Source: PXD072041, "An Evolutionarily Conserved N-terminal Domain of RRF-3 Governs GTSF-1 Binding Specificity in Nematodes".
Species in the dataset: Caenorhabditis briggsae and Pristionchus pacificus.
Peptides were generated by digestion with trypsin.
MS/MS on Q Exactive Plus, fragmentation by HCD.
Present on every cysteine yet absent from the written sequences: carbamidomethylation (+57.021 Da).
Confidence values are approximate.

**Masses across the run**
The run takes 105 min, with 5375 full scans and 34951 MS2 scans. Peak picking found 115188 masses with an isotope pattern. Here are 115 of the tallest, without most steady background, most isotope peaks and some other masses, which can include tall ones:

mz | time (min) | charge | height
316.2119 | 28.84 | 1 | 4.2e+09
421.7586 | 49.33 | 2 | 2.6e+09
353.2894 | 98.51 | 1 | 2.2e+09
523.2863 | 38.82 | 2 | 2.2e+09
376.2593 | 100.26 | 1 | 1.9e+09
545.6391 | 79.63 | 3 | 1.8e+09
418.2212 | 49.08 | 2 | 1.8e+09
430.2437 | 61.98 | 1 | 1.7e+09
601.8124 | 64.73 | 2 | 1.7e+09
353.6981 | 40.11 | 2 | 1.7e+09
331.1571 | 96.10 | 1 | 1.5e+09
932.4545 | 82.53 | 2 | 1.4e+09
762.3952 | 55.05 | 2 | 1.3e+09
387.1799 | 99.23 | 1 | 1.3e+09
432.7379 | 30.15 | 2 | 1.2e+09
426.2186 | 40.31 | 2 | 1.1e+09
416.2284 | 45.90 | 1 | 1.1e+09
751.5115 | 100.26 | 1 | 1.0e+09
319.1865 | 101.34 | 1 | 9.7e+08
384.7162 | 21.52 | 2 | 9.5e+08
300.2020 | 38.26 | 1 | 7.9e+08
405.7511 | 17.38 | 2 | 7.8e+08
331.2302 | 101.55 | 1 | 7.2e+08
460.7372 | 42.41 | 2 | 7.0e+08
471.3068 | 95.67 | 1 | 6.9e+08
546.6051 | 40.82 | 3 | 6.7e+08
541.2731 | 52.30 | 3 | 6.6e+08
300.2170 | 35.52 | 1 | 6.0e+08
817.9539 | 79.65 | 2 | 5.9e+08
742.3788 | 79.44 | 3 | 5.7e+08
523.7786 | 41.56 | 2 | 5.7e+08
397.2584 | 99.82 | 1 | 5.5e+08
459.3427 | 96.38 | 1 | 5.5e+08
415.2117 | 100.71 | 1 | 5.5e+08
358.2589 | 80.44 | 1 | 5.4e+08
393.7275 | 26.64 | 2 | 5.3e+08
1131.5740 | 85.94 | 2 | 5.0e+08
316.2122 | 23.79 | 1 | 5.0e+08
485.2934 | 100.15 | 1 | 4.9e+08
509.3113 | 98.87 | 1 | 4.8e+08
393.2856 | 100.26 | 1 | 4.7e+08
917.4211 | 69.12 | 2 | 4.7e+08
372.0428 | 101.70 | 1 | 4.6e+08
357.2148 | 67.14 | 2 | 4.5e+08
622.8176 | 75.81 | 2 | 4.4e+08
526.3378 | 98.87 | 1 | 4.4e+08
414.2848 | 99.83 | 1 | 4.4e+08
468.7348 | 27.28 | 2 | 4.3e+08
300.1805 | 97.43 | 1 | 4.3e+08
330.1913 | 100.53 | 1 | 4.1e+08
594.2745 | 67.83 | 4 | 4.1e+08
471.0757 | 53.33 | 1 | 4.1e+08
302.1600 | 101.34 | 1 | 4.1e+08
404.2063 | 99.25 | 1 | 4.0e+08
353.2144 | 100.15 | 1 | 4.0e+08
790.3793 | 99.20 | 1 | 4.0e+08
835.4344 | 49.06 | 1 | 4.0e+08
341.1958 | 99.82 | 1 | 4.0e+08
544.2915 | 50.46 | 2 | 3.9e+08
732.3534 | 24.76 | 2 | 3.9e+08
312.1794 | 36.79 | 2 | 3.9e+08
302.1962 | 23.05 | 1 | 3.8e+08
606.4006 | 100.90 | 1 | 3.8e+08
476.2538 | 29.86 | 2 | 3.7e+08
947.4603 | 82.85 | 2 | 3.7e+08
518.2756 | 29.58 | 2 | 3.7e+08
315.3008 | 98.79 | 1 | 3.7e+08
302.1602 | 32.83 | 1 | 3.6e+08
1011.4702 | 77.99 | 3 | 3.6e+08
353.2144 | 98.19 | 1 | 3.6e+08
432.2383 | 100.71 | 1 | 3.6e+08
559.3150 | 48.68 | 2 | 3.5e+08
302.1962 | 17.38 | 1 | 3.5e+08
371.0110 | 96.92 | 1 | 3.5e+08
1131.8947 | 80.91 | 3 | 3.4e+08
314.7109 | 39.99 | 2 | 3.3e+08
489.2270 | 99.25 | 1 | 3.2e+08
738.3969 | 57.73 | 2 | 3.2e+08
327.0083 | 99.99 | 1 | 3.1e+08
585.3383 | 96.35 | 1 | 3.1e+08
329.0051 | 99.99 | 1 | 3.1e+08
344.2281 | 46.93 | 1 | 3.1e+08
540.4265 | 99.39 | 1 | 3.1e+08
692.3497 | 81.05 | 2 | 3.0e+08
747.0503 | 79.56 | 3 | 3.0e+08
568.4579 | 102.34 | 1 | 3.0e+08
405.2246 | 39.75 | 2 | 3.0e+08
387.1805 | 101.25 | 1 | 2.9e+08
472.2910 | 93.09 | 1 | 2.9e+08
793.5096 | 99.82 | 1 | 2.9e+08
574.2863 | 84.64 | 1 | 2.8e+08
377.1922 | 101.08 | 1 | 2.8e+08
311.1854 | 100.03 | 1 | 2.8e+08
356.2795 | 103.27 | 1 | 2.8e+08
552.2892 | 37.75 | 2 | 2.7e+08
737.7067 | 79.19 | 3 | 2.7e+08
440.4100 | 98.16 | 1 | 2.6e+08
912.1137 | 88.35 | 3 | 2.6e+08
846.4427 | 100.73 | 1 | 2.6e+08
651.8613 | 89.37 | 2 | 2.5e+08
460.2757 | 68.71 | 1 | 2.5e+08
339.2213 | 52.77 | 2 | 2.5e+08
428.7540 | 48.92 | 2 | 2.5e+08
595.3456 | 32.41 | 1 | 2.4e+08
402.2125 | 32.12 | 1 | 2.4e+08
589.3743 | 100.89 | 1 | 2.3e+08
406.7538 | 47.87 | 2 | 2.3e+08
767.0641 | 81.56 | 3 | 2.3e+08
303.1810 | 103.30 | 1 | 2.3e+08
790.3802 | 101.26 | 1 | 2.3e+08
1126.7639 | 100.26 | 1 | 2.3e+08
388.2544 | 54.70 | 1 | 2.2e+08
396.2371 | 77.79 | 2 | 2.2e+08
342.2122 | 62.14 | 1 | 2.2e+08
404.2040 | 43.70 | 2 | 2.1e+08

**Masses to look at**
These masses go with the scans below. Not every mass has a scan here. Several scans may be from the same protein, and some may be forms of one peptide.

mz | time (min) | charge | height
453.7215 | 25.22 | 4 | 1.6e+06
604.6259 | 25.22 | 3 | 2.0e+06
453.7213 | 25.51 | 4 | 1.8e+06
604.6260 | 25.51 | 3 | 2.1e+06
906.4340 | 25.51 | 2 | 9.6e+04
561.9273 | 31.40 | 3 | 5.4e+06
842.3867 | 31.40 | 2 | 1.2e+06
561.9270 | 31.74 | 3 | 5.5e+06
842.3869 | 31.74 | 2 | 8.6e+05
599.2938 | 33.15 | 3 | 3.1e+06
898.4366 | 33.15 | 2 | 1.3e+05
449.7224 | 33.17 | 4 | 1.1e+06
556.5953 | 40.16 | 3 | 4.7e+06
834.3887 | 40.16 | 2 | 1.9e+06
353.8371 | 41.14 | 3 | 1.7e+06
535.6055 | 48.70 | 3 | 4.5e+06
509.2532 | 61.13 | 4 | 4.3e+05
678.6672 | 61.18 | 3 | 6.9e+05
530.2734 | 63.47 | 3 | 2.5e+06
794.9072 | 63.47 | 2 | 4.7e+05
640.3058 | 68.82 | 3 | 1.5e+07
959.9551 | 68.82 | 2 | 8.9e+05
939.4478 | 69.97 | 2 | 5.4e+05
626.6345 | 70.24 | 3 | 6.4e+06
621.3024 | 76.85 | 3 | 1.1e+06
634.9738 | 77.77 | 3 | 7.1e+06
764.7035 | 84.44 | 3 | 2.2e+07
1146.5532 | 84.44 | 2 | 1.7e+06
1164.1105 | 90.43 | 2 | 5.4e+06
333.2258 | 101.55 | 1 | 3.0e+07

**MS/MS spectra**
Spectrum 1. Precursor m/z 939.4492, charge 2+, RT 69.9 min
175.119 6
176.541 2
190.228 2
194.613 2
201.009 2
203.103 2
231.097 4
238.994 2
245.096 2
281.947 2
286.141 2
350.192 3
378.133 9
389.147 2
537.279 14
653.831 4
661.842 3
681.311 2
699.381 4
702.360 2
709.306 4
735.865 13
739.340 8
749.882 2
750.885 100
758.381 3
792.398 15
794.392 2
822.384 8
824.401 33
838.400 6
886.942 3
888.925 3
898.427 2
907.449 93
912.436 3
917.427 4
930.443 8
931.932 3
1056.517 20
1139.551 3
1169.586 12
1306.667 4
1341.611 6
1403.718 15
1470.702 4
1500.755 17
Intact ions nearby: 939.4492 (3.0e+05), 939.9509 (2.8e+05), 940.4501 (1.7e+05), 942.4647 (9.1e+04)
Ranked matches: {"TEM[Oxidation]PPHLFAVSDQAYR": 0.99}
Explained peaks:
* 750.885 = y13^2+
* 907.449 = parent-CH4SO^2+
* 824.401 = y14^2+
* 1056.517 = y9
* 1500.755 = y13
* 1403.718 = y12
* 792.398 = y14-CH4SO^2+
* 537.279 = y4
* 1169.586 = y10
* 378.133 = b3
* 739.340 = y6
* 930.443 = parent-H2O^2+
* 822.384 = b7
* 1341.611 = b12
* 838.400 = y7
* 175.119 = y1
* 653.831 = y11^2+
* 709.306 = b6
* 231.097 = b2
* 1306.667 = y11
* 1139.551 = b10
* 758.381 = b7-CH4SO
* 888.925 = y15^2+
* 794.392 = a7
* 702.360 = y12^2+
* 245.096 = internal M[Oxidation]P
* 203.103 = a2

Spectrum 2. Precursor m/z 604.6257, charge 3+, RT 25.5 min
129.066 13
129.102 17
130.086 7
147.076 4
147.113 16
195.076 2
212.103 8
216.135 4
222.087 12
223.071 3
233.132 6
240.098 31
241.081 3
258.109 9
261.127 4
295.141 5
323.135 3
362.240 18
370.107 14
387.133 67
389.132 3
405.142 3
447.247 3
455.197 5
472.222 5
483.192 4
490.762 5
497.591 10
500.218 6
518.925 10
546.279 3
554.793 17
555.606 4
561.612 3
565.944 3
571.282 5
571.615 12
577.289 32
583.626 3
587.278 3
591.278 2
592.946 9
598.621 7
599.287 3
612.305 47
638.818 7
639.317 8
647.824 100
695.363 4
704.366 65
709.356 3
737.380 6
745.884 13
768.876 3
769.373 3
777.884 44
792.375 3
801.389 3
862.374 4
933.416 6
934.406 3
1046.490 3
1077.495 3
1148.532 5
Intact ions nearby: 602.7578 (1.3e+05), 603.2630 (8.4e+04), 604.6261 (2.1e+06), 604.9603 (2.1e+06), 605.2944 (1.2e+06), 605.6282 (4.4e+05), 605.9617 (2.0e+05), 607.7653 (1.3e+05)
Ranked matches: {"EQM[Oxidation]LADQSRPYDSKK": 0.99}
Explained peaks:
* 647.824 = y11^2+
* 387.133 = b3-H2O
* 704.366 = y12^2+
* 612.305 = y10^2+
* 777.884 = y13^2+
* 240.098 = b2-H2O
* 362.240 = y3
* 554.793 = y9^2+
* 129.102 = y1-H2O
* 147.113 = y1
* 745.884 = y13-CH4SO^2+
* 518.925 = y13^3+
* 258.109 = b2
* 639.317 = y11-NH3^2+
* 638.818 = y11-H2O^2+
* 598.621 = parent-H2O^3+
* 130.086 = y1-NH3
* 737.380 = y6
* 500.218 = b4-H2O
* 233.132 = internal M[Oxidation]L-CO
* 490.762 = y8^2+
* 216.135 = internal SK
* 695.363 = y12-H2O^2+
* 261.127 = internal M[Oxidation]L
* 405.142 = b3
* 546.279 = y9-NH3^2+
* 769.373 = y13-NH3^2+
* 241.081 = b2-NH3
* 768.876 = y13-H2O^2+
* 561.612 = y14^3+
* 447.247 = y7^2+
* 591.278 = internal PYDSK

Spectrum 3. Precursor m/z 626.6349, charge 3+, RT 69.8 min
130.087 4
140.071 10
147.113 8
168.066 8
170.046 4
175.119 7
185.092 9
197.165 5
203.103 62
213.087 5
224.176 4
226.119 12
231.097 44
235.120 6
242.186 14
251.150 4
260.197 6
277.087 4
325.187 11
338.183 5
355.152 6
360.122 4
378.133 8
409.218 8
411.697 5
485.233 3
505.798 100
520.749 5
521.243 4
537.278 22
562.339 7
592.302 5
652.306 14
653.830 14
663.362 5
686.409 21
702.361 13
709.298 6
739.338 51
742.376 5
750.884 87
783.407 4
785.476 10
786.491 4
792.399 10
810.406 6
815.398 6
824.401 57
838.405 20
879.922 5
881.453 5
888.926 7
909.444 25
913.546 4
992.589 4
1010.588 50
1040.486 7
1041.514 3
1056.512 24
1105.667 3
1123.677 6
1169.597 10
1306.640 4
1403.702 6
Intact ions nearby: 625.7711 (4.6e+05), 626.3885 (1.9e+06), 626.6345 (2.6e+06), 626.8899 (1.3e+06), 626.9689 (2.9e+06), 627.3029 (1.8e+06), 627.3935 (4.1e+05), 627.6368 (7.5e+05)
Same neutral mass as scan 1, at another charge and at about the same time. The peaks in common include scan 1's y9, y10, y11^2+, y12, y12^2+, y13^2+, y14^2+ and y15^2+.
Ranked matches: {"TEM[Oxidation]PPHLFAVSDQAYR": 0.99}
Explained peaks:
* 750.884 = y13^2+
* 203.103 = a2
* 824.401 = y14^2+
* 739.338 = y6
* 231.097 = b2
* 909.444 = y8
* 1056.512 = y9
* 537.278 = y4
* 838.405 = y7
* 652.306 = y5
* 653.830 = y11^2+
* 702.361 = y12^2+
* 792.399 = y14-CH4SO^2+
* 1169.597 = y10
* 378.133 = b3
* 409.218 = y3
* 175.119 = y1
* 1040.486 = b9
* 888.926 = y15^2+
* 355.152 = b6^2+
* 235.120 = internal PH
* 1403.702 = y12
* 815.398 = y14-H2O^2+
* 709.298 = b6
* 213.087 = b2-H2O
* 338.183 = y2
* 742.376 = y13-NH3^2+
* 879.922 = y15-H2O^2+
* 663.362 = internal PPHLFA
* 411.697 = b7^2+
* 520.749 = b9^2+
* 251.150 = internal HL
* 360.122 = b3-H2O
* 277.087 = internal EM[Oxidation]
* 485.233 = b8^2+

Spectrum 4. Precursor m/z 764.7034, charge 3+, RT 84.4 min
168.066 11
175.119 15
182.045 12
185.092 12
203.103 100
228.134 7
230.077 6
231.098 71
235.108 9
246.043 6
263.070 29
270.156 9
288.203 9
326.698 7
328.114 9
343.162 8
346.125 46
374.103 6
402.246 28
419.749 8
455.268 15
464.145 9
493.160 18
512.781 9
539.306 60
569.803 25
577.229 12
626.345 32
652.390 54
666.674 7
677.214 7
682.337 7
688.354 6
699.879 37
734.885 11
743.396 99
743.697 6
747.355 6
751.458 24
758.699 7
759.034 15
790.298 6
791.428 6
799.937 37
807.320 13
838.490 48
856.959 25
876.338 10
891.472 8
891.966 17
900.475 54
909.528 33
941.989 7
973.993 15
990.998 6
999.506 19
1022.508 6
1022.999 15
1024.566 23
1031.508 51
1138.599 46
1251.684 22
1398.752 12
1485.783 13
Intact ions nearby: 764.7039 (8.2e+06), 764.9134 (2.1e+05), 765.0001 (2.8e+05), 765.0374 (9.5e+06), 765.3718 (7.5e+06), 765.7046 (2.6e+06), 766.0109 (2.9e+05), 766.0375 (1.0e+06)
Ranked matches: {"TEDM[Oxidation]SNLSFLNDASVLHNLR": 0.99}
Explained peaks:
* 203.103 = a2
* 743.396 = y13^2+
* 231.098 = b2
* 539.306 = y4
* 652.390 = y5
* 900.475 = y16^2+
* 1031.508 = y18^2+
* 838.490 = y7
* 346.125 = b3
* 1138.599 = y10
* 699.879 = y12^2+
* 799.937 = y14^2+
* 909.528 = y8
* 626.345 = y11^2+
* 263.070 = internal DM[Oxidation]
* 402.246 = y3
* 569.803 = y10^2+
* 856.959 = y15^2+
* 751.458 = y6
* 1251.684 = y11
* 999.506 = y18-CH4SO^2+
* 493.160 = b4
* 891.966 = y16-NH3^2+
* 455.268 = y8^2+
* 1022.999 = y18-NH3^2+
* 175.119 = y1
* 973.993 = y17^2+
* 759.034 = parent-NH3^3+
* 807.320 = b7
* 1485.783 = y13
* 1398.752 = y12
* 734.885 = y13-NH3^2+
* 876.338 = b8-H2O
* 235.108 = internal SF
* 328.114 = b3-H2O
* 464.145 = internal DM[Oxidation]SN
* 512.781 = y9^2+
* 270.156 = y4^2+
* 288.203 = y2
* 891.472 = y16-H2O^2+
* 419.749 = y7^2+
* 343.162 = internal LND
* 326.698 = y5^2+
* 758.699 = parent-H2O^3+
* 228.134 = internal NL
* 677.214 = b6-NH3
* 941.989 = y17-CH4SO^2+
* 790.298 = b7-NH3
* 791.428 = y14-NH3^2+
* 230.077 = internal ND
* 1022.508 = y18-H2O^2+

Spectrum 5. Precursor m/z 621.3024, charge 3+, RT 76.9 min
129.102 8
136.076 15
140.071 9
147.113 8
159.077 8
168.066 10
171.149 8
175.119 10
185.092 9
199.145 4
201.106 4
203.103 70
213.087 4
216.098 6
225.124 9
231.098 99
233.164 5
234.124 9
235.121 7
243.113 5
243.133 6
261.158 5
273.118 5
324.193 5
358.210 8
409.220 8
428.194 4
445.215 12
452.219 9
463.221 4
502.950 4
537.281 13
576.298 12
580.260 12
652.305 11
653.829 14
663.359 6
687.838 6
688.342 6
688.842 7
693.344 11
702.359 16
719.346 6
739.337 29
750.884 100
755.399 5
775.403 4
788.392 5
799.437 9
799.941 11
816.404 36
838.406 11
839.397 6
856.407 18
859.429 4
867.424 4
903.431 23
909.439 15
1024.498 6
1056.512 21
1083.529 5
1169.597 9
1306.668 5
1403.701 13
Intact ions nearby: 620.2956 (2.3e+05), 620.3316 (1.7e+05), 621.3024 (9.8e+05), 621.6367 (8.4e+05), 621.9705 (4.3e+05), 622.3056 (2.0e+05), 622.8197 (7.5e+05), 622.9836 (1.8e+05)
Compared with scan 3, the neutral mass is about 16.00 Da lighter. Shared peaks include that scan's y7, y8, y9, y10, y11^2+, y12, y12^2+ and y13^2+. Shifted by that mass, divided by the ion's charge: that scan's b9 to 1024.498, y14^2+ to 816.404.
Ranked matches: {"TEMPPHLFAVSDQAYR": 0.99}
Explained peaks:
* 750.884 = y13^2+
* 231.098 = b2
* 203.103 = a2
* 816.404 = y14^2+
* 739.337 = y6
* 1056.512 = y9
* 702.359 = y12^2+
* 136.076 = imm Y
* 909.439 = y8
* 653.829 = y11^2+
* 1403.701 = y12
* 537.281 = y4
* 576.298 = y10-H2O^2+
* 652.305 = y5
* 838.406 = y7
* 175.119 = y1
* 1169.597 = y10
* 409.220 = y3
* 235.121 = internal PH
* 1024.498 = b9
* 663.359 = internal PPHLFA
* 261.158 = internal LF
* 233.164 = internal LF-CO
* 213.087 = b2-H2O

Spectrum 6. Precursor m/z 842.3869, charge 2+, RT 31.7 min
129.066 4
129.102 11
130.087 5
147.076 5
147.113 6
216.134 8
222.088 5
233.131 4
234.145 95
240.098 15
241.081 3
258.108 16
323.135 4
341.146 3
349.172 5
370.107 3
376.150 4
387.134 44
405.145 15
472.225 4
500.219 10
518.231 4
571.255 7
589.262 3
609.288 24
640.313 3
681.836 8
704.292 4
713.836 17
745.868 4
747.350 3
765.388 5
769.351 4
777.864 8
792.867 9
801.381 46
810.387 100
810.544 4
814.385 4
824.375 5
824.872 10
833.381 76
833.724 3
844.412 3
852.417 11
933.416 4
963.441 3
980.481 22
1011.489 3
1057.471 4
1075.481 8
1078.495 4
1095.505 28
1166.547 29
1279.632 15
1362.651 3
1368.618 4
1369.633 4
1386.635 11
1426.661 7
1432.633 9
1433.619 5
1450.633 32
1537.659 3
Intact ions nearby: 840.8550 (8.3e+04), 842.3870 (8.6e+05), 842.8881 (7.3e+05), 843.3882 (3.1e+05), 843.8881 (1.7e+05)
Compared with scan 2, this peptide measures about 128.10 Da lighter. Recurring here: scan 2's b2, b3 and y1. Moved by the same mass, divided by the ion's charge: scan 2's y3 to 234.145 (y2 here), y6 to 609.288 (y5 here), y12^2+ to 640.313 (y11^2+ here), y13^2+ to 713.836 (y12^2+ here).
Ranked matches: {"EQM[Oxidation]LADQSRPYDSK": 0.99}
Explained peaks:
* 810.387 = parent-CH4SO^2+
* 234.145 = y2
* 833.381 = parent-H2O^2+
* 387.134 = b3-H2O
* 1450.633 = b12
* 1166.547 = y10
* 1095.505 = y9
* 609.288 = y5
* 980.481 = y8
* 713.836 = y12^2+
* 258.108 = b2
* 1279.632 = y11
* 405.145 = b3
* 240.098 = b2-H2O
* 852.417 = y7
* 129.102 = y1-H2O
* 1386.635 = b12-CH4SO
* 500.219 = b4-H2O
* 777.864 = y13^2+
* 216.134 = y2-H2O
* 681.836 = y12-CH4SO^2+
* 1075.481 = b9
* 1426.661 = y12
* 571.255 = b5-H2O
* 147.113 = y1
* 765.388 = y6
* 349.172 = y3
* 130.087 = y1-NH3
* 769.351 = y13-NH3^2+
* 704.292 = b6
* 1057.471 = b9-H2O
* 745.868 = y13-CH4SO^2+
* 518.231 = b4
* 376.150 = internal PYD
* 640.313 = y11^2+
* 589.262 = b5
* 1011.489 = b9-CH4SO
* 341.146 = b3-CH4SO
* 241.081 = b2-NH3
* 1537.659 = b13

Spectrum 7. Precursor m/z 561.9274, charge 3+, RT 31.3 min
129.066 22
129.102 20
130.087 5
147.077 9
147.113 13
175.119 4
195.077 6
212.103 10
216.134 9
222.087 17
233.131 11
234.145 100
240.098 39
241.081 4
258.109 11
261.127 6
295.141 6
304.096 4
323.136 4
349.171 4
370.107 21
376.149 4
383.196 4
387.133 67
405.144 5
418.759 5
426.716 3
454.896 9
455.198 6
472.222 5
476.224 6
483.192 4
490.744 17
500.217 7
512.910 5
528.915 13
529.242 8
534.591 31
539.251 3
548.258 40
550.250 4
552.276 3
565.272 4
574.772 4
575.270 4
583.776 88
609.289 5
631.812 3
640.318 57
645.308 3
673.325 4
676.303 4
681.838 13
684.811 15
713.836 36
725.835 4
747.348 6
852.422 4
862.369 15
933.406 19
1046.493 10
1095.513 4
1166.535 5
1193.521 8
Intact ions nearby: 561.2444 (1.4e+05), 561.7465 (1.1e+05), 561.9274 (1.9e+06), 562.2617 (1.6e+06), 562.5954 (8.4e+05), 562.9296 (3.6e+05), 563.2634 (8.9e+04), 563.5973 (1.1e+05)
Same neutral mass as scan 6, in a different charge state and at about the same time. Recurring here: scan 6's y2, y3, y5, y7, y9, y10, y11^2+ and y12^2+.
Ranked matches: {"EQM[Oxidation]LADQSRPYDSK": 0.99}
Explained peaks:
* 234.145 = y2
* 583.776 = y10^2+
* 387.133 = b3-H2O
* 640.318 = y11^2+
* 548.258 = y9^2+
* 240.098 = b2-H2O
* 713.836 = y12^2+
* 129.102 = y1-H2O
* 490.744 = y8^2+
* 147.113 = y1
* 681.838 = y12-CH4SO^2+
* 233.131 = internal M[Oxidation]L-CO
* 258.109 = b2
* 216.134 = y2-H2O
* 529.242 = b9-H2O^2+
* 500.217 = b4-H2O
* 476.224 = y12^3+
* 261.127 = internal M[Oxidation]L
* 1166.535 = y10
* 130.087 = y1-NH3
* 609.289 = y5
* 405.144 = b3
* 241.081 = b2-NH3
* 349.171 = y3
* 575.270 = y10-H2O^2+ 13C
* 1095.513 = y9
* 574.772 = y10-H2O^2+
* 852.422 = y7
* 383.196 = y6^2+
* 376.149 = internal PYD
* 426.716 = y7^2+
* 539.251 = y9-H2O^2+

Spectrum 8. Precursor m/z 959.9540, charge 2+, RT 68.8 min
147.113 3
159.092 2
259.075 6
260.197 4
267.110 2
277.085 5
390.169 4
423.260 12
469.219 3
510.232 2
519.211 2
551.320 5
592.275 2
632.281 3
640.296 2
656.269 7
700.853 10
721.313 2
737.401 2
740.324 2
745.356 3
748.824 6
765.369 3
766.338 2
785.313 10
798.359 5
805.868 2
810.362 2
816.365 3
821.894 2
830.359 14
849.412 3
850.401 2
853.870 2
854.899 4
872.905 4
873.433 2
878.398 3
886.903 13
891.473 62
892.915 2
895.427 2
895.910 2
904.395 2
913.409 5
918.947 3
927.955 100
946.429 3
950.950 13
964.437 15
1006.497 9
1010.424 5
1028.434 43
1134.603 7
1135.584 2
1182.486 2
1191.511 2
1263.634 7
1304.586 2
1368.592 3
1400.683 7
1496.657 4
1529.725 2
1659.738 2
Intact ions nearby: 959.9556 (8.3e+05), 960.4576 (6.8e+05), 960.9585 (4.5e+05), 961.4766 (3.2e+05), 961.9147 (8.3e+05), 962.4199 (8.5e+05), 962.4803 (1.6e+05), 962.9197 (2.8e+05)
Ranked matches: {"[Acetyl]-SM[Oxidation]LEHEKDPGWQYLK": 0.99}
Explained peaks:
* 927.955 = parent-CH4SO^2+
* 891.473 = y7
* 1028.434 = b8
* 964.437 = b8-CH4SO
* 830.359 = b13^2+
* 950.950 = parent-H2O^2+
* 886.903 = b14^2+
* 423.260 = y3
* 700.853 = y11^2+
* 785.313 = b6
* 1006.497 = y8
* 1400.683 = y11
* 1134.603 = y9
* 1263.634 = y10
* 656.269 = b5
* 259.075 = b2-H2O
* 748.824 = b12^2+
* 551.320 = y4
* 277.085 = b2
* 1010.424 = b8-H2O
* 913.409 = b7
* 260.197 = y2
* 1496.657 = b12
* 390.169 = b3
* 765.369 = y12^2+
* 849.412 = b7-CH4SO
* 878.398 = b14-NH3^2+
* 1368.592 = b11
* 469.219 = internal PGWQ
* 147.113 = y1
* 632.281 = internal PGWQY
* 510.232 = internal HEKD
* 1304.586 = b11-CH4SO
* 159.092 = imm W
* 592.275 = b5-CH4SO
* 721.313 = b6-CH4SO
* 519.211 = b4
* 267.110 = internal EH
* 1529.725 = y12
* 740.324 = b12-NH3^2+
* 737.401 = y5
* 895.427 = y14^2+

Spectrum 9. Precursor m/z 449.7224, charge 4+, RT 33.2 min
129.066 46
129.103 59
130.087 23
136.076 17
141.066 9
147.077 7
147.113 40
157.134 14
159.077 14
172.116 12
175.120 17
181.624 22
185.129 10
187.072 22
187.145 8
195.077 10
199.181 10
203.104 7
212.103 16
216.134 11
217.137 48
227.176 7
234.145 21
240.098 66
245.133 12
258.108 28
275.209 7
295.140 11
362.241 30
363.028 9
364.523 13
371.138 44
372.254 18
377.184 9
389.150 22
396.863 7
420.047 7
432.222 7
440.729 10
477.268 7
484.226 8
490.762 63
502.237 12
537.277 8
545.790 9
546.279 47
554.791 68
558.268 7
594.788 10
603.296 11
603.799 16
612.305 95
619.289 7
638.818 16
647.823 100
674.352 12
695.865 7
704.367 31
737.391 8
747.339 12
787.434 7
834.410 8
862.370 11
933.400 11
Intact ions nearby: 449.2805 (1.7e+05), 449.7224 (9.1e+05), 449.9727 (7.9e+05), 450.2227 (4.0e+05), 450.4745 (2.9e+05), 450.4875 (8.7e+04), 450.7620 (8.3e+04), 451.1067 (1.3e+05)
Relative to scan 2, this peptide measures about 15.99 Da lighter. Recurring here: that scan's y1, y3, y6, y8^2+, y9^2+, y10^2+, y11^2+ and y12^2+. Shifted by that mass: scan 2's b3 to 389.150.
Ranked matches: {"EQMLADQSRPYDSKK": 0.99}
Explained peaks:
* 647.823 = y11^2+
* 612.305 = y10^2+
* 554.791 = y9^2+
* 240.098 = b2-H2O
* 490.762 = y8^2+
* 129.103 = y1-H2O
* 217.137 = internal ML-CO
* 546.279 = y9-NH3^2+
* 371.138 = b3-H2O
* 147.113 = y1
* 704.367 = y12^2+
* 362.241 = y3
* 258.108 = b2
* 130.087 = y1-NH3
* 181.624 = y3^2+
* 187.072 = internal AD
* 389.150 = b3
* 136.076 = imm Y
* 603.799 = y10-H2O^2+ 13C
* 638.818 = y11-H2O^2+
* 159.077 = internal AD-CO
* 157.134 = internal LA-CO
* 502.237 = b4
* 245.133 = internal ML
* 216.134 = internal SK
* 603.296 = y10-H2O^2+
* 185.129 = internal LA
* 545.790 = y9-H2O^2+
* 484.226 = b4-H2O
* 737.391 = y6
* 432.222 = y11^3+
* 275.209 = y2
* 477.268 = y4

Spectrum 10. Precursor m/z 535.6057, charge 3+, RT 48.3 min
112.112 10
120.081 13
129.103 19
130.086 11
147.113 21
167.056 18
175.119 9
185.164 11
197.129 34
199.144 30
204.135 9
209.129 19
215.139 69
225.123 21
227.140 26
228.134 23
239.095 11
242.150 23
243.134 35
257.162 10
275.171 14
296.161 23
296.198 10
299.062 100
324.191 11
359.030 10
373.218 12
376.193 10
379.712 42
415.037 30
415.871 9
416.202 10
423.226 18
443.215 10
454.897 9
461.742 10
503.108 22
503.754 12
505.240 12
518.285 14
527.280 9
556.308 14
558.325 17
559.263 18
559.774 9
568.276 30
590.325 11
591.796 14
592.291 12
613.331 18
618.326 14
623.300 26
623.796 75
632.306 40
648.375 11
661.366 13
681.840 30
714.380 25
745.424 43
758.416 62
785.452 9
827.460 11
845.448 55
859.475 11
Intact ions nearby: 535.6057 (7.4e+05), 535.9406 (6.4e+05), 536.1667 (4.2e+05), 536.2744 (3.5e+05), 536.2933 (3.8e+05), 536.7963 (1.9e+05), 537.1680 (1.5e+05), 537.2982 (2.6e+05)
Ranked matches: {"ELVQEM[Oxidation]NPPKFEK": 0.99}
Explained peaks:
* 623.796 = y10-NH3^2+
* 215.139 = a2
* 745.424 = y6
* 632.306 = y10^2+
* 243.134 = b2
* 568.276 = y9^2+
* 681.840 = y11^2+
* 623.300 = y10-H2O^2+
* 225.123 = b2-H2O
* 147.113 = y1
* 129.103 = y1-H2O
* 423.226 = y3
* 559.263 = y9-H2O^2+
* 591.796 = b10^2+
* 120.081 = imm F
* 373.218 = y6^2+
* 503.754 = y8^2+
* 859.475 = y7
* 130.086 = y1-NH3
* 648.375 = y5
* 324.191 = b3-H2O
* 454.897 = y11^3+

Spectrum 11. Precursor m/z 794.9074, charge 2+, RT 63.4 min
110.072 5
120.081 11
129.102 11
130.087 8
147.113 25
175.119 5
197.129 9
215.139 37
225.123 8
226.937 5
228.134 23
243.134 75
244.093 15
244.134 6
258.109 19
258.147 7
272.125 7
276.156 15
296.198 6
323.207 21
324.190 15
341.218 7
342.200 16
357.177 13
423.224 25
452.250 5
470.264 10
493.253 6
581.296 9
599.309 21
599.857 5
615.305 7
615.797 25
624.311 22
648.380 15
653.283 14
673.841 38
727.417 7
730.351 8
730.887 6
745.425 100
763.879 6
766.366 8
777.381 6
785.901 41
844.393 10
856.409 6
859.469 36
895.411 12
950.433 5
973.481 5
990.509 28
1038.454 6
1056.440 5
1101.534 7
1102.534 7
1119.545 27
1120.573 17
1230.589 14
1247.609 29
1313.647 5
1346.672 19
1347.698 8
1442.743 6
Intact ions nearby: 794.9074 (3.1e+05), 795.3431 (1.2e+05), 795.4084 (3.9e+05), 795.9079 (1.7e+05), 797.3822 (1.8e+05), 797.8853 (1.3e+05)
Relative to scan 10, this peptide measures about 16.00 Da lighter. Recurring here: that scan's b2, y1, y3, y5, y6 and y7. Moved by the same mass, divided by the ion's charge: that scan's y10^2+ to 624.311, y11^2+ to 673.841.
Ranked matches: {"ELVQEMNPPKFEK": 0.99}
Explained peaks:
* 745.425 = y6
* 243.134 = b2
* 785.901 = parent-H2O^2+
* 673.841 = y11^2+
* 215.139 = a2
* 859.469 = y7
* 1247.609 = y10
* 990.509 = y8
* 1119.545 = y9
* 147.113 = y1
* 423.224 = y3
* 615.797 = y10-NH3^2+
* 228.134 = internal VQ
* 624.311 = y10^2+
* 323.207 = internal PPK
* 599.309 = b5
* 258.109 = internal QE
* 1346.672 = y11
* 342.200 = b3
* 276.156 = y2
* 648.380 = y5
* 324.190 = b3-H2O
* 1230.589 = y10-NH3
* 357.177 = internal VQE
* 129.102 = y1-H2O
* 120.081 = imm F
* 470.264 = b4
* 844.393 = b7
* 581.296 = b5-H2O
* 730.351 = b6
* 225.123 = b2-H2O
* 130.087 = y1-NH3
* 615.305 = y10-H2O^2+
* 1102.534 = y9-NH3
* 727.417 = y6-H2O
* 258.147 = y2-H2O
* 1101.534 = y9-H2O
* 341.218 = internal LVQ
* 1442.743 = y12-NH3
* 452.250 = b4-H2O
* 973.481 = y8-NH3
* 1313.647 = b11

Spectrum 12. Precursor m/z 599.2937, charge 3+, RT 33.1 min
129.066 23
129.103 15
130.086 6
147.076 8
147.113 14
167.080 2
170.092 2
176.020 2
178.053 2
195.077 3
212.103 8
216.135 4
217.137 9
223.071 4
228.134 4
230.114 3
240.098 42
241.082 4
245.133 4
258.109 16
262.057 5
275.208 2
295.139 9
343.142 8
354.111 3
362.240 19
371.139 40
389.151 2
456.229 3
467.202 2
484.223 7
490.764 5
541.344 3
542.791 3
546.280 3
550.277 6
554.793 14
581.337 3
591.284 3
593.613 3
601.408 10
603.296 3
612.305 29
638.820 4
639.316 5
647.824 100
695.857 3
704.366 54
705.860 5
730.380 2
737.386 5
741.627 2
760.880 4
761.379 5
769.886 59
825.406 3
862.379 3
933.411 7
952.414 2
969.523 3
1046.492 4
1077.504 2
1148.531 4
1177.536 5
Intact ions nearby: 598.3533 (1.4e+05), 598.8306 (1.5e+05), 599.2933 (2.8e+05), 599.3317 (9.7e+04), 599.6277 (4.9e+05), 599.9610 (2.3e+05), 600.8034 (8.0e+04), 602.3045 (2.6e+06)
Same neutral mass as scan 9, in a different charge state and at about the same time. The peaks in common include that scan's y2, y3, y6, y8^2+, y9^2+, y10^2+, y11^2+ and y12^2+.
Ranked matches: {"EQMLADQSRPYDSKK": 0.99}
Explained peaks:
* 647.824 = y11^2+
* 769.886 = y13^2+
* 704.366 = y12^2+
* 240.098 = b2-H2O
* 371.139 = b3-H2O
* 612.305 = y10^2+
* 362.240 = y3
* 258.109 = b2
* 129.103 = y1-H2O
* 554.793 = y9^2+
* 147.113 = y1
* 217.137 = internal ML-CO
* 484.223 = b4-H2O
* 130.086 = y1-NH3
* 639.316 = y11-NH3^2+
* 761.379 = y13-NH3^2+
* 737.386 = y6
* 490.764 = y8^2+
* 241.082 = b2-NH3
* 245.133 = internal ML
* 638.820 = y11-H2O^2+
* 760.880 = y13-H2O^2+
* 216.135 = internal SK
* 825.406 = y14-NH3^2+
* 546.280 = y9-NH3^2+
* 230.114 = a2
* 603.296 = y10-H2O^2+
* 695.857 = y12-NH3^2+
* 593.613 = parent-NH3^3+
* 389.151 = b3
* 275.208 = y2

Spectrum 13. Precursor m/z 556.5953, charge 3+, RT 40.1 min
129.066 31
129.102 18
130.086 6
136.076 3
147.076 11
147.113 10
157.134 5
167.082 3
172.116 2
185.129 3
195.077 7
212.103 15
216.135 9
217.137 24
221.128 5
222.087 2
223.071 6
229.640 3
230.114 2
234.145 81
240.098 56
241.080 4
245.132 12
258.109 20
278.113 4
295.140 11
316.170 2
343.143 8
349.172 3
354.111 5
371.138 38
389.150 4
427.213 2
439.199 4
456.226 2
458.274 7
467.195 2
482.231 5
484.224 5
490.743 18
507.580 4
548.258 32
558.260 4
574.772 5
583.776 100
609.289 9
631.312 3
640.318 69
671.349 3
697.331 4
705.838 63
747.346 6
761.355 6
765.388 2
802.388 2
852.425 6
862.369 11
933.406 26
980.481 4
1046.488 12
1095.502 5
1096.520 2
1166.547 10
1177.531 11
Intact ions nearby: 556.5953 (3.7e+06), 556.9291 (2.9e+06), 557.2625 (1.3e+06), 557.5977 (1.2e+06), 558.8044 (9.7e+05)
Against scan 6, the neutral mass is about 16.00 Da lighter. Recurring here: scan 6's y3, y5, y6, y7, y8, y9, y10 and y11^2+. Moved by the same mass, divided by the ion's charge: scan 6's b3 to 389.150, y12^2+ to 705.838.
Ranked matches: {"EQMLADQSRPYDSK": 0.99}
Explained peaks:
* 583.776 = y10^2+
* 234.145 = y2
* 640.318 = y11^2+
* 705.838 = y12^2+
* 240.098 = b2-H2O
* 371.138 = b3-H2O
* 548.258 = y9^2+
* 217.137 = internal ML-CO
* 258.109 = b2
* 490.743 = y8^2+
* 129.102 = y1-H2O
* 245.132 = internal ML
* 147.113 = y1
* 1166.547 = y10
* 216.135 = y2-H2O
* 609.289 = y5
* 852.425 = y7
* 761.355 = y13-NH3^2+
* 130.086 = y1-NH3
* 574.772 = y10-H2O^2+
* 1095.502 = y9
* 157.134 = internal LA-CO
* 484.224 = b4-H2O
* 482.231 = y8-NH3^2+
* 241.080 = b2-NH3
* 697.331 = y12-NH3^2+
* 389.150 = b3
* 980.481 = y8
* 136.076 = imm Y
* 631.312 = y11-H2O^2+
* 349.172 = y3
* 185.129 = internal LA
* 230.114 = a2
* 765.388 = y6
* 427.213 = y11^3+
* 316.170 = internal MLA

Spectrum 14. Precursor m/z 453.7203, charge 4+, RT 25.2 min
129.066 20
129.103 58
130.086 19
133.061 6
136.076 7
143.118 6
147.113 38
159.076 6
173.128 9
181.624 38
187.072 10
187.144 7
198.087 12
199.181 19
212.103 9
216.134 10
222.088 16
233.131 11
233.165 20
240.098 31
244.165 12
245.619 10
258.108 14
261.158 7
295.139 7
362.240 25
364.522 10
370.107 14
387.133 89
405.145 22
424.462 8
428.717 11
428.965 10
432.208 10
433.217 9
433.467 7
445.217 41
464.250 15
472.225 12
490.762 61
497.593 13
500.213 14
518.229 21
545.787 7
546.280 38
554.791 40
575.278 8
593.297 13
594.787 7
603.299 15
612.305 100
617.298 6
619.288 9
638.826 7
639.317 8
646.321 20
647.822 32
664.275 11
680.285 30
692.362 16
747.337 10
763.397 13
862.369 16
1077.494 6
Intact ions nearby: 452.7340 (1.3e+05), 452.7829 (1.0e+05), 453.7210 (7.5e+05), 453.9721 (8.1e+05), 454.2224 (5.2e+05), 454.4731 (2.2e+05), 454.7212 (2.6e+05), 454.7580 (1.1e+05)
The same neutral mass as scan 2, at another charge and at about the same time. Recurring here: that scan's b2, b3, y1, y3, y8^2+, y9^2+, y10^2+ and y11^2+.
Ranked matches: {"EQM[Oxidation]LADQSRPYDSKK": 0.99}
Explained peaks:
* 612.305 = y10^2+
* 387.133 = b3-H2O
* 490.762 = y8^2+
* 129.103 = y1-H2O
* 554.791 = y9^2+
* 147.113 = y1
* 181.624 = y3^2+
* 546.280 = y9-NH3^2+
* 647.822 = y11^2+
* 240.098 = b2-H2O
* 362.240 = y3
* 405.145 = b3
* 518.229 = b4
* 130.086 = y1-NH3
* 603.299 = y10-H2O^2+
* 258.108 = b2
* 500.213 = b4-H2O
* 216.134 = internal SK
* 187.072 = internal AD
* 639.317 = y11-NH3^2+
* 545.787 = y9-H2O^2+
* 136.076 = imm Y
* 159.076 = internal AD-CO

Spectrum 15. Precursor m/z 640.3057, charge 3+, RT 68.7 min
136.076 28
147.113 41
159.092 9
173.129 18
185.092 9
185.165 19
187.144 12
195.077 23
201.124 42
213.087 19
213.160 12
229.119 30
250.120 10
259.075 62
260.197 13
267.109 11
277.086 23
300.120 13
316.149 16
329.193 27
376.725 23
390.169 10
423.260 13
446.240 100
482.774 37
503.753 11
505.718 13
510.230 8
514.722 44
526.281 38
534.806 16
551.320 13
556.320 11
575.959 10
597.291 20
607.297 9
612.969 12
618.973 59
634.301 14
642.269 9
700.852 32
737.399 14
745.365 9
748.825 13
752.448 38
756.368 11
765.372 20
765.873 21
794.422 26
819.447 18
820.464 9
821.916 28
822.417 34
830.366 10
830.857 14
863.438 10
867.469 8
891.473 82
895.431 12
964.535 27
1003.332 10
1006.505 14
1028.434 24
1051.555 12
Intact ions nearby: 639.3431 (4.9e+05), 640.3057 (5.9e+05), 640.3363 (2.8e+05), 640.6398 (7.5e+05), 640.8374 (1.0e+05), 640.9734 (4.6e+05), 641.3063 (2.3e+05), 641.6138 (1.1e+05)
Same neutral mass as scan 8, in a different charge state and at about the same time. Shared peaks include that scan's y3, y4, y5, y7, y8, y11^2+, y12^2+ and y14^2+.
Ranked matches: {"[Acetyl]-SM[Oxidation]LEHEKDPGWQYLK": 0.99}
Explained peaks:
* 446.240 = y7^2+
* 891.473 = y7
* 259.075 = b2-H2O
* 618.973 = parent-CH4SO^3+
* 514.722 = b8^2+
* 147.113 = y1
* 822.417 = y13^2+ 13C
* 700.852 = y11^2+
* 136.076 = imm Y
* 821.916 = y13^2+
* 794.422 = y6
* 1028.434 = b8
* 277.086 = b2
* 765.873 = y12^2+ 13C
* 765.372 = y12^2+
* 597.291 = y14^3+
* 213.087 = b2-CH4SO
* 1006.505 = y8
* 737.399 = y5
* 634.301 = parent-H2O^3+
* 551.320 = y4
* 748.825 = b12^2+
* 260.197 = y2
* 423.260 = y3
* 505.718 = b8-H2O^2+
* 895.431 = y14^2+
* 267.109 = internal EH
* 503.753 = y8^2+
* 756.368 = y12-H2O^2+
* 830.366 = b13^2+
* 390.169 = b3
* 863.438 = y14-CH4SO^2+
* 159.092 = imm W
* 745.365 = internal PGWQYL
* 510.230 = internal HEKD

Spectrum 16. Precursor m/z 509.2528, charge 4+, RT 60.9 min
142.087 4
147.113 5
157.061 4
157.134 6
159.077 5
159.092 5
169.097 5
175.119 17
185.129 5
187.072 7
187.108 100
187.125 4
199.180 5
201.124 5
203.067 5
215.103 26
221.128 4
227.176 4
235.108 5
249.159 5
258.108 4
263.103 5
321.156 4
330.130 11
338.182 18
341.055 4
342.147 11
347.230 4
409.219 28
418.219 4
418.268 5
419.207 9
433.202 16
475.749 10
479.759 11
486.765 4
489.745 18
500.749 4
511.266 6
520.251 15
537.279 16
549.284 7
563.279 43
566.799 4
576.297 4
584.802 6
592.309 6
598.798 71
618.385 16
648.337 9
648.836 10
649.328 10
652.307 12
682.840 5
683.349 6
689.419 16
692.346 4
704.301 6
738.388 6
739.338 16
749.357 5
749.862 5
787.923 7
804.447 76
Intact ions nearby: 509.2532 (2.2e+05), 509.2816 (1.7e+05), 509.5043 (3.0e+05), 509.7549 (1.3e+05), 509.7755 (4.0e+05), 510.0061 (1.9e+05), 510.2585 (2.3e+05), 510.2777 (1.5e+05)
Compared with scan 1, the neutral mass is about 156.10 Da heavier. Recurring here: scan 1's y1, y4 and y6.
Ranked matches: {"RTEM[Oxidation]PPHLFAVSDQAYR": 0.99}
Explained peaks:
* 598.798 = b10^2+
* 563.279 = b9^2+
* 409.219 = y3
* 489.745 = b8^2+
* 338.182 = y2
* 175.119 = y1
* 433.202 = b7^2+
* 537.279 = y4
* 739.338 = y6
* 520.251 = y4-NH3
* 652.307 = y5
* 342.147 = internal M[Oxidation]PP
* 648.836 = b11^2+ 13C
* 648.337 = b11^2+
* 682.840 = b12-H2O^2+
* 749.862 = b13^2+ 13C
* 749.357 = b13^2+
* 321.156 = y2-NH3
* 576.297 = y10-H2O^2+

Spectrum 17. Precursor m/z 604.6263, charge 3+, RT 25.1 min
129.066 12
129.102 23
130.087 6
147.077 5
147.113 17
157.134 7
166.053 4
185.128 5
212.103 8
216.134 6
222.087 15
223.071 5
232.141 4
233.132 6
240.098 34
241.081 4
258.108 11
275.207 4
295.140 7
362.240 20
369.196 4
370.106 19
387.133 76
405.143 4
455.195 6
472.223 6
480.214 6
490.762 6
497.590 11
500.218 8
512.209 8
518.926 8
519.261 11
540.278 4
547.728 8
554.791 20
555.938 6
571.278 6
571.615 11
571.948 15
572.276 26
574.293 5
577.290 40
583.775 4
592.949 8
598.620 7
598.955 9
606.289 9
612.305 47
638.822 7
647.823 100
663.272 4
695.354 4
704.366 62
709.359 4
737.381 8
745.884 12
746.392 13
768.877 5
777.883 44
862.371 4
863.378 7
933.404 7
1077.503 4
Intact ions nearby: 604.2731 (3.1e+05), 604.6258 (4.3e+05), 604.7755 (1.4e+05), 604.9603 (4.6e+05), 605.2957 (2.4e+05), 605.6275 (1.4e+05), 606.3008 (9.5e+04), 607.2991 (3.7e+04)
The same precursor as scan 2 and at about the same time. Recurring here: that scan's y6, y8^2+, y9^2+, y10^2+, y11^2+, y12^2+, y13^2+ and y13^3+.
Ranked matches: {"EQM[Oxidation]LADQSRPYDSKK": 0.99}
Explained peaks:
* 647.823 = y11^2+
* 387.133 = b3-H2O
* 704.366 = y12^2+
* 612.305 = y10^2+
* 777.883 = y13^2+
* 240.098 = b2-H2O
* 129.102 = y1-H2O
* 362.240 = y3
* 554.791 = y9^2+
* 147.113 = y1
* 746.392 = y13-CH4SO^2+ 13C
* 745.884 = y13-CH4SO^2+
* 519.261 = y13^3+ 13C
* 258.108 = b2
* 598.955 = parent-NH3^3+
* 518.926 = y13^3+
* 500.218 = b4-H2O
* 737.381 = y6
* 638.822 = y11-H2O^2+
* 157.134 = internal LA-CO
* 598.620 = parent-H2O^3+
* 130.087 = y1-NH3
* 216.134 = internal SK
* 490.762 = y8^2+
* 185.128 = internal LA
* 768.877 = y13-H2O^2+
* 241.081 = b2-NH3
* 695.354 = y12-H2O^2+
* 405.143 = b3
* 369.196 = y6^2+
* 275.207 = y2

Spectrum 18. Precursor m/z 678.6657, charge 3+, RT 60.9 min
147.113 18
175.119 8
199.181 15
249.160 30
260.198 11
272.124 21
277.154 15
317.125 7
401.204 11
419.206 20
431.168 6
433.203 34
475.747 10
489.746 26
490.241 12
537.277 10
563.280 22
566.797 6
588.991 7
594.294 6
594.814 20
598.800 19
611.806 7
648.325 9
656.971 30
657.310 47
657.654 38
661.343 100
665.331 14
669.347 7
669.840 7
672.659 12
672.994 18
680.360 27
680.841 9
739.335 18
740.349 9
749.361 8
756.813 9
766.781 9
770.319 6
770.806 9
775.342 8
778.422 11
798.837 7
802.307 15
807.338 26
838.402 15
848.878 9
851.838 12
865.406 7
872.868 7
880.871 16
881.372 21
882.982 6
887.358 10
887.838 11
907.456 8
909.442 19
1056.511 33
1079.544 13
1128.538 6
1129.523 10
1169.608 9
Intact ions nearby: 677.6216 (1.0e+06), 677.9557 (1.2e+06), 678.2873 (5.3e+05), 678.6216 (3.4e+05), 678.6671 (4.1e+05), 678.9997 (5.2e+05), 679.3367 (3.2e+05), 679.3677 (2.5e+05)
Same neutral mass as scan 16, at another charge and at about the same time. Recurring here: that scan's b8^2+, b9^2+, b10^2+, b11^2+, b13^2+, y1, y4 and y6.
Ranked matches: {"RTEM[Oxidation]PPHLFAVSDQAYR": 0.90}
Explained peaks:
* 433.203 = b7^2+
* 1056.511 = y9
* 489.746 = b8^2+
* 563.280 = b9^2+
* 598.800 = b10^2+
* 909.442 = y8
* 672.994 = parent-NH3^3+
* 739.335 = y6
* 838.402 = y7
* 672.659 = parent-H2O^3+
* 537.277 = y4
* 648.325 = b11^2+
* 740.349 = b13-H2O^2+
* 1169.608 = y10
* 175.119 = y1
* 749.361 = b13^2+
* 865.406 = b7

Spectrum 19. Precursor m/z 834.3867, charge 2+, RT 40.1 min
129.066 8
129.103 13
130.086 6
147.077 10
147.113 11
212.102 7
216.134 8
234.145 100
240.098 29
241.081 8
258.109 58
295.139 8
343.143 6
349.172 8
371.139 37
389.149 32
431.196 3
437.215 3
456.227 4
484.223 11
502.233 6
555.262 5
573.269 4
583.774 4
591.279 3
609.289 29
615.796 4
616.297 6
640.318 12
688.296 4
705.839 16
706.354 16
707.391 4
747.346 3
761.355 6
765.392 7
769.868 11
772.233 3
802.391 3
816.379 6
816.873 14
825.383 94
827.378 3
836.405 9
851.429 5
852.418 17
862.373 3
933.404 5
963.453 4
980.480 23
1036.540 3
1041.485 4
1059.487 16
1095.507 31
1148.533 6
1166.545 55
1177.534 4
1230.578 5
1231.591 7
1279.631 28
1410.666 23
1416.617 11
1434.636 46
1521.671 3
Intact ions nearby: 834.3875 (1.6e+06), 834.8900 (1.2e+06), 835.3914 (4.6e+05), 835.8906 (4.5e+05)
Same neutral mass as scan 13, at another charge and at about the same time. The peaks in common include that scan's y6, y7, y8, y9, y10, y10^2+, y11^2+ and y12^2+.
Ranked matches: {"EQMLADQSRPYDSK": 0.99}
Explained peaks:
* 234.145 = y2
* 825.383 = parent-H2O^2+
* 258.109 = b2
* 1166.545 = y10
* 1434.636 = b12
* 371.139 = b3-H2O
* 389.149 = b3
* 1095.507 = y9
* 240.098 = b2-H2O
* 609.289 = y5
* 1279.631 = y11
* 1410.666 = y12
* 980.480 = y8
* 852.418 = y7
* 1059.487 = b9
* 705.839 = y12^2+
* 129.103 = y1-H2O
* 640.318 = y11^2+
* 769.868 = y13^2+
* 484.223 = b4-H2O
* 1416.617 = b12-H2O
* 147.113 = y1
* 241.081 = b2-NH3
* 349.172 = y3
* 216.134 = y2-H2O
* 765.392 = y6
* 761.355 = y13-NH3^2+
* 502.233 = b4
* 1148.533 = y10-H2O
* 130.086 = y1-NH3
* 555.262 = b5-H2O
* 573.269 = b5
* 583.774 = y10^2+
* 688.296 = b6
* 963.453 = y8-NH3
* 1041.485 = b9-H2O
* 1521.671 = b13
* 591.279 = y5-H2O
* 431.196 = internal MLAD

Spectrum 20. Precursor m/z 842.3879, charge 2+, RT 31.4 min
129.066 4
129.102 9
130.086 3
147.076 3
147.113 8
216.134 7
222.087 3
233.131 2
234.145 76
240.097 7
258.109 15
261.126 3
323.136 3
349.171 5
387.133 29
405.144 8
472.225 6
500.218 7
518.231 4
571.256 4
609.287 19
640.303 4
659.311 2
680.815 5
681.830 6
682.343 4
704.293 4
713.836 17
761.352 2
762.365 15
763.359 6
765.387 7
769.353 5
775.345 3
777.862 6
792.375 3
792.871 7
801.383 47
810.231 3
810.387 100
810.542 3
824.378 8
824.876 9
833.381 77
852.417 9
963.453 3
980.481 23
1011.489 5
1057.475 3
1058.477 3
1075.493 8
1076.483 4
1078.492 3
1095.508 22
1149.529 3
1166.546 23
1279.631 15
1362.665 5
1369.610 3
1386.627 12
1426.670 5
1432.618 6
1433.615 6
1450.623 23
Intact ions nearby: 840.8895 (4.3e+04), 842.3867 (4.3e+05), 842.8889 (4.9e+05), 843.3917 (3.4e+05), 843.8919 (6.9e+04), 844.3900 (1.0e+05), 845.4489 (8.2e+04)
The same neutral mass as scan 7, at another charge and at about the same time. Shared peaks include scan 7's y1, y2, y3, y5, y7, y9, y10 and y12^2+.
Ranked matches: {"EQM[Oxidation]LADQSRPYDSK": 0.99}
Explained peaks:
* 810.387 = parent-CH4SO^2+
* 833.381 = parent-H2O^2+
* 234.145 = y2
* 387.133 = b3-H2O
* 1450.623 = b12
* 980.481 = y8
* 1166.546 = y10
* 1095.508 = y9
* 609.287 = y5
* 713.836 = y12^2+
* 258.109 = b2
* 1279.631 = y11
* 1386.627 = b12-CH4SO
* 852.417 = y7
* 129.102 = y1-H2O
* 1075.493 = b9
* 405.144 = b3
* 147.113 = y1
* 500.218 = b4-H2O
* 765.387 = y6
* 240.097 = b2-H2O
* 216.134 = y2-H2O
* 1433.615 = b12-NH3
* 1432.618 = b12-H2O
* 777.862 = y13^2+
* 1011.489 = b9-CH4SO
* 1426.670 = y12
* 1362.665 = y12-CH4SO
* 769.353 = y13-NH3^2+
* 349.171 = y3
* 571.256 = b5-H2O
* 518.231 = b4
* 704.293 = b6
* 1058.477 = b9-H2O 13C
* 1057.475 = b9-H2O
* 1149.529 = y10-NH3
* 963.453 = y8-NH3
* 1078.492 = y9-NH3
* 130.086 = y1-NH3
* 261.126 = internal M[Oxidation]L
* 233.131 = internal M[Oxidation]L-CO

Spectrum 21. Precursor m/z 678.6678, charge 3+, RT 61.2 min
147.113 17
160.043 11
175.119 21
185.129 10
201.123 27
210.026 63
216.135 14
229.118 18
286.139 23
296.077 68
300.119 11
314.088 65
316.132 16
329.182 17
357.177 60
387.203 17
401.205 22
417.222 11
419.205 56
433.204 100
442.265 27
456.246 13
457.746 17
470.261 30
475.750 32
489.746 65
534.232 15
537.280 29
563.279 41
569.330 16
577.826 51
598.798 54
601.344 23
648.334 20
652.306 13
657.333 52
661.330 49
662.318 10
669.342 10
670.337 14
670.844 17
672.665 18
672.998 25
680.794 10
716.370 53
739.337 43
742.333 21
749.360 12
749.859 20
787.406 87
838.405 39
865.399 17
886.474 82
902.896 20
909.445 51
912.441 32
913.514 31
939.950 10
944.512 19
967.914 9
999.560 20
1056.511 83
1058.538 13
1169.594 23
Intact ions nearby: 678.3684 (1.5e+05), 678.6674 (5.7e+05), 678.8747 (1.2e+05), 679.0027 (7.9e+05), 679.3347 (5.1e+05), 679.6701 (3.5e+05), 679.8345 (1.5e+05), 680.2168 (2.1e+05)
The same neutral mass as scan 16, at another charge and at about the same time. The peaks in common include that scan's b9^2+, b10^2+, b11^2+, b13^2+, y1, y4, y5 and y6.
Ranked matches: {"RTEM[Oxidation]PPHLFAVSDQAYR": 0.99}
Explained peaks:
* 433.204 = b7^2+
* 1056.511 = y9
* 489.746 = b8^2+
* 598.798 = b10^2+
* 657.333 = parent-CH4SO^3+
* 909.445 = y8
* 739.337 = y6
* 563.279 = b9^2+
* 838.405 = y7
* 537.280 = y4
* 672.998 = parent-NH3^3+
* 1169.594 = y10
* 175.119 = y1
* 648.334 = b11^2+
* 749.859 = b13^2+ 13C
* 672.665 = parent-H2O^3+
* 865.399 = b7
* 387.203 = b3
* 534.232 = b4
* 652.306 = y5
* 749.360 = b13^2+

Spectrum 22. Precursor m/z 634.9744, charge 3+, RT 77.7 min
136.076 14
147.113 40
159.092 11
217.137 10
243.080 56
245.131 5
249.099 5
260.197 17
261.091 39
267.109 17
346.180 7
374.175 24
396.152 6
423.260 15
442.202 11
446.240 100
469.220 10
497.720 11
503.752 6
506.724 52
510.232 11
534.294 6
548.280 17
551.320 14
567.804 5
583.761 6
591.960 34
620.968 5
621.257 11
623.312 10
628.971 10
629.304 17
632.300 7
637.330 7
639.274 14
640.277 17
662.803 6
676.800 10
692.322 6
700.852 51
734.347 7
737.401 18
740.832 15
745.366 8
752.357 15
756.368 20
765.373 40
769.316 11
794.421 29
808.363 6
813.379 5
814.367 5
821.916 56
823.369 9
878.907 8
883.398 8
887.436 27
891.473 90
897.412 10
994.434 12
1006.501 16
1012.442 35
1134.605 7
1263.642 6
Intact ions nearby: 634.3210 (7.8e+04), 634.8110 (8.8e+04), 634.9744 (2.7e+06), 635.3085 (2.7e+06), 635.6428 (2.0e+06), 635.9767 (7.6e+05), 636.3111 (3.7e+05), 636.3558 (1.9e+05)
Against scan 8, this peptide measures about 15.99 Da lighter. Shared peaks include scan 8's y4, y5, y7, y8, y9, y10, y11^2+ and y12^2+. Shifted by that mass: that scan's b2 to 261.091, b3 to 374.175, b5 to 640.277, b6 to 769.316, b7 to 897.412.
Ranked matches: {"[Acetyl]-SMLEHEKDPGWQYLK": 0.99}
Explained peaks:
* 446.240 = y7^2+
* 891.473 = y7
* 243.080 = b2-H2O
* 821.916 = y13^2+
* 506.724 = b8^2+
* 700.852 = y11^2+
* 765.373 = y12^2+
* 147.113 = y1
* 261.091 = b2
* 1012.442 = b8
* 591.960 = y14^3+
* 794.421 = y6
* 887.436 = y14^2+
* 374.175 = b3
* 756.368 = y12-H2O^2+
* 737.401 = y5
* 629.304 = parent-NH3^3+
* 548.280 = y13^3+
* 267.109 = internal EH
* 640.277 = b5
* 260.197 = y2
* 1006.501 = y8
* 740.832 = b12^2+
* 423.260 = y3
* 136.076 = imm Y
* 551.320 = y4
* 994.434 = b8-H2O
* 497.720 = b8-H2O^2+
* 769.316 = b6
* 159.092 = imm W
* 510.232 = internal HEKD
* 628.971 = parent-H2O^3+
* 897.412 = b7
* 217.137 = internal ML-CO
* 623.312 = y10-H2O^2+
* 676.800 = b11^2+
* 469.220 = internal PGWQ
* 878.907 = b14^2+
* 745.366 = internal PGWQYL
* 1134.605 = y9
* 346.180 = a3
* 503.752 = y8^2+
* 534.294 = y4-NH3
* 583.761 = b10^2+
* 396.152 = internal EHE
* 1263.642 = y10
* 245.131 = internal ML
* 567.804 = y9^2+
* 249.099 = internal EH-H2O

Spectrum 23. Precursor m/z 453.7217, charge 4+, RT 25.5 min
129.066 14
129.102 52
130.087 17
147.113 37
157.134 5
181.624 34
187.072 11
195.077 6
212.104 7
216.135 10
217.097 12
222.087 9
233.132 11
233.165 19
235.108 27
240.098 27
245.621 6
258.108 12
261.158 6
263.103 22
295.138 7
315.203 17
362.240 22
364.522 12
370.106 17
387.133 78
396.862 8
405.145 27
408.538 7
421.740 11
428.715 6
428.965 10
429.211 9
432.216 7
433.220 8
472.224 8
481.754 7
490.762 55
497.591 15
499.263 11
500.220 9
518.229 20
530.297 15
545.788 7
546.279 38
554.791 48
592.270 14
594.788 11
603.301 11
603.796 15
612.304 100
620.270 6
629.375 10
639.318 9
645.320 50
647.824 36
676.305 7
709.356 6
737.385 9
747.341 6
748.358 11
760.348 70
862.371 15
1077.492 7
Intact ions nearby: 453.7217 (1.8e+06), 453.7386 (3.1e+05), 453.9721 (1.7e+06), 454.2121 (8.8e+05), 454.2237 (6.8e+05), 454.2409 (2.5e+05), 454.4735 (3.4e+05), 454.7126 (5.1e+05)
Same neutral mass as scan 17, at another charge and at about the same time. The peaks in common include that scan's b3, y1, y3, y6, y8^2+, y9^2+, y10^2+ and y11^2+.
Ranked matches: {"EQM[Oxidation]LADQSRPYDSKK": 0.99}
Explained peaks:
* 612.304 = y10^2+
* 387.133 = b3-H2O
* 490.762 = y8^2+
* 129.102 = y1-H2O
* 554.791 = y9^2+
* 546.279 = y9-NH3^2+
* 147.113 = y1
* 647.824 = y11^2+
* 181.624 = y3^2+
* 405.145 = b3
* 240.098 = b2-H2O
* 362.240 = y3
* 518.229 = b4
* 130.087 = y1-NH3
* 603.796 = y10-NH3^2+
* 258.108 = b2
* 603.301 = y10-H2O^2+
* 187.072 = internal AD
* 216.135 = internal SK
* 500.220 = b4-H2O
* 737.385 = y6
* 545.788 = y9-H2O^2+
* 432.216 = y11^3+
* 408.538 = y10^3+
* 481.754 = y8-H2O^2+

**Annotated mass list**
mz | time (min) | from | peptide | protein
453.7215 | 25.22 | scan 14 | EQM[Oxidation]LADQSRPYDSKK | Unc-54 (A0A2A6B7G8)
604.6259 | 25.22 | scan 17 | EQM[Oxidation]LADQSRPYDSKK | Unc-54 (A0A2A6B7G8)
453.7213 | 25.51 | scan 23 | EQM[Oxidation]LADQSRPYDSKK | Unc-54 (A0A2A6B7G8)
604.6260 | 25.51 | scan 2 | EQM[Oxidation]LADQSRPYDSKK | Unc-54 (A0A2A6B7G8)
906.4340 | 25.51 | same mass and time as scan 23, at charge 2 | EQM[Oxidation]LADQSRPYDSKK | Unc-54 (A0A2A6B7G8)
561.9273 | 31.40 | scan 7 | EQM[Oxidation]LADQSRPYDSK | Unc-54 (A0A2A6B7G8)
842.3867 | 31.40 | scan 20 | EQM[Oxidation]LADQSRPYDSK | Unc-54 (A0A2A6B7G8)
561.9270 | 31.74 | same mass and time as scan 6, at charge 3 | EQM[Oxidation]LADQSRPYDSK | Unc-54 (A0A2A6B7G8)
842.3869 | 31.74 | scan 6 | EQM[Oxidation]LADQSRPYDSK | Unc-54 (A0A2A6B7G8)
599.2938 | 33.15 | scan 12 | EQMLADQSRPYDSKK | Unc-54 (A0A2A6B7G8)
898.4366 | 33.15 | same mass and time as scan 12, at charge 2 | EQMLADQSRPYDSKK | Unc-54 (A0A2A6B7G8)
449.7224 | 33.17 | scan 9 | EQMLADQSRPYDSKK | Unc-54 (A0A2A6B7G8)
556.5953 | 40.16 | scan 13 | EQMLADQSRPYDSK | Unc-54 (A0A2A6B7G8)
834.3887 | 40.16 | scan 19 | EQMLADQSRPYDSK | Unc-54 (A0A2A6B7G8)
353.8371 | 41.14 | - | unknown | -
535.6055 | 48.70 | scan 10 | ELVQEM[Oxidation]NPPKFEK | Unc-54 (A0A2A6B7G8)
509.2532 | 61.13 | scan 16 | RTEM[Oxidation]PPHLFAVSDQAYR | Unc-54 (A0A2A6B7G8)
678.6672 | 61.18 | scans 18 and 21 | RTEM[Oxidation]PPHLFAVSDQAYR | Unc-54 (A0A2A6B7G8)
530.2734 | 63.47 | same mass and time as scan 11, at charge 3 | ELVQEMNPPKFEK | Unc-54 (A0A2A6B7G8)
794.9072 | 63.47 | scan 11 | ELVQEMNPPKFEK | Unc-54 (A0A2A6B7G8)
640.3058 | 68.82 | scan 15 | [Acetyl]-SM[Oxidation]LEHEKDPGWQYLK | Unc-54 (A0A2A6B7G8)
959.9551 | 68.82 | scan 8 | [Acetyl]-SM[Oxidation]LEHEKDPGWQYLK | Unc-54 (A0A2A6B7G8)
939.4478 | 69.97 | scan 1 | TEM[Oxidation]PPHLFAVSDQAYR | Unc-54 (A0A2A6B7G8)
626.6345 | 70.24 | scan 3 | TEM[Oxidation]PPHLFAVSDQAYR | Unc-54 (A0A2A6B7G8)
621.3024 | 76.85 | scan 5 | TEMPPHLFAVSDQAYR | Unc-54 (A0A2A6B7G8)
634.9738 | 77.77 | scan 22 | [Acetyl]-SMLEHEKDPGWQYLK | Unc-54 (A0A2A6B7G8)
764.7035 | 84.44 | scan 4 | TEDM[Oxidation]SNLSFLNDASVLHNLR | Unc-54 (A0A2A6B7G8)
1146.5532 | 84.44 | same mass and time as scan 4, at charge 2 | TEDM[Oxidation]SNLSFLNDASVLHNLR | Unc-54 (A0A2A6B7G8)
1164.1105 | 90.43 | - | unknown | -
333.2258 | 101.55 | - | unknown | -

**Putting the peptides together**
- Scans 1, 2, 3, 4, 5, 6, 7, 8, 9, 10, 11, 12, 13, 14, 15, 16, 17, 18, 19, 20, 21, 22 and 23: 7 peptides of Unc-54 (WBGene00117763, A0A2A6B7G8, Pristionchus pacificus). These scans cover residues 2-16, 20-34, 73-105 and 146-162 of its 1973 residues.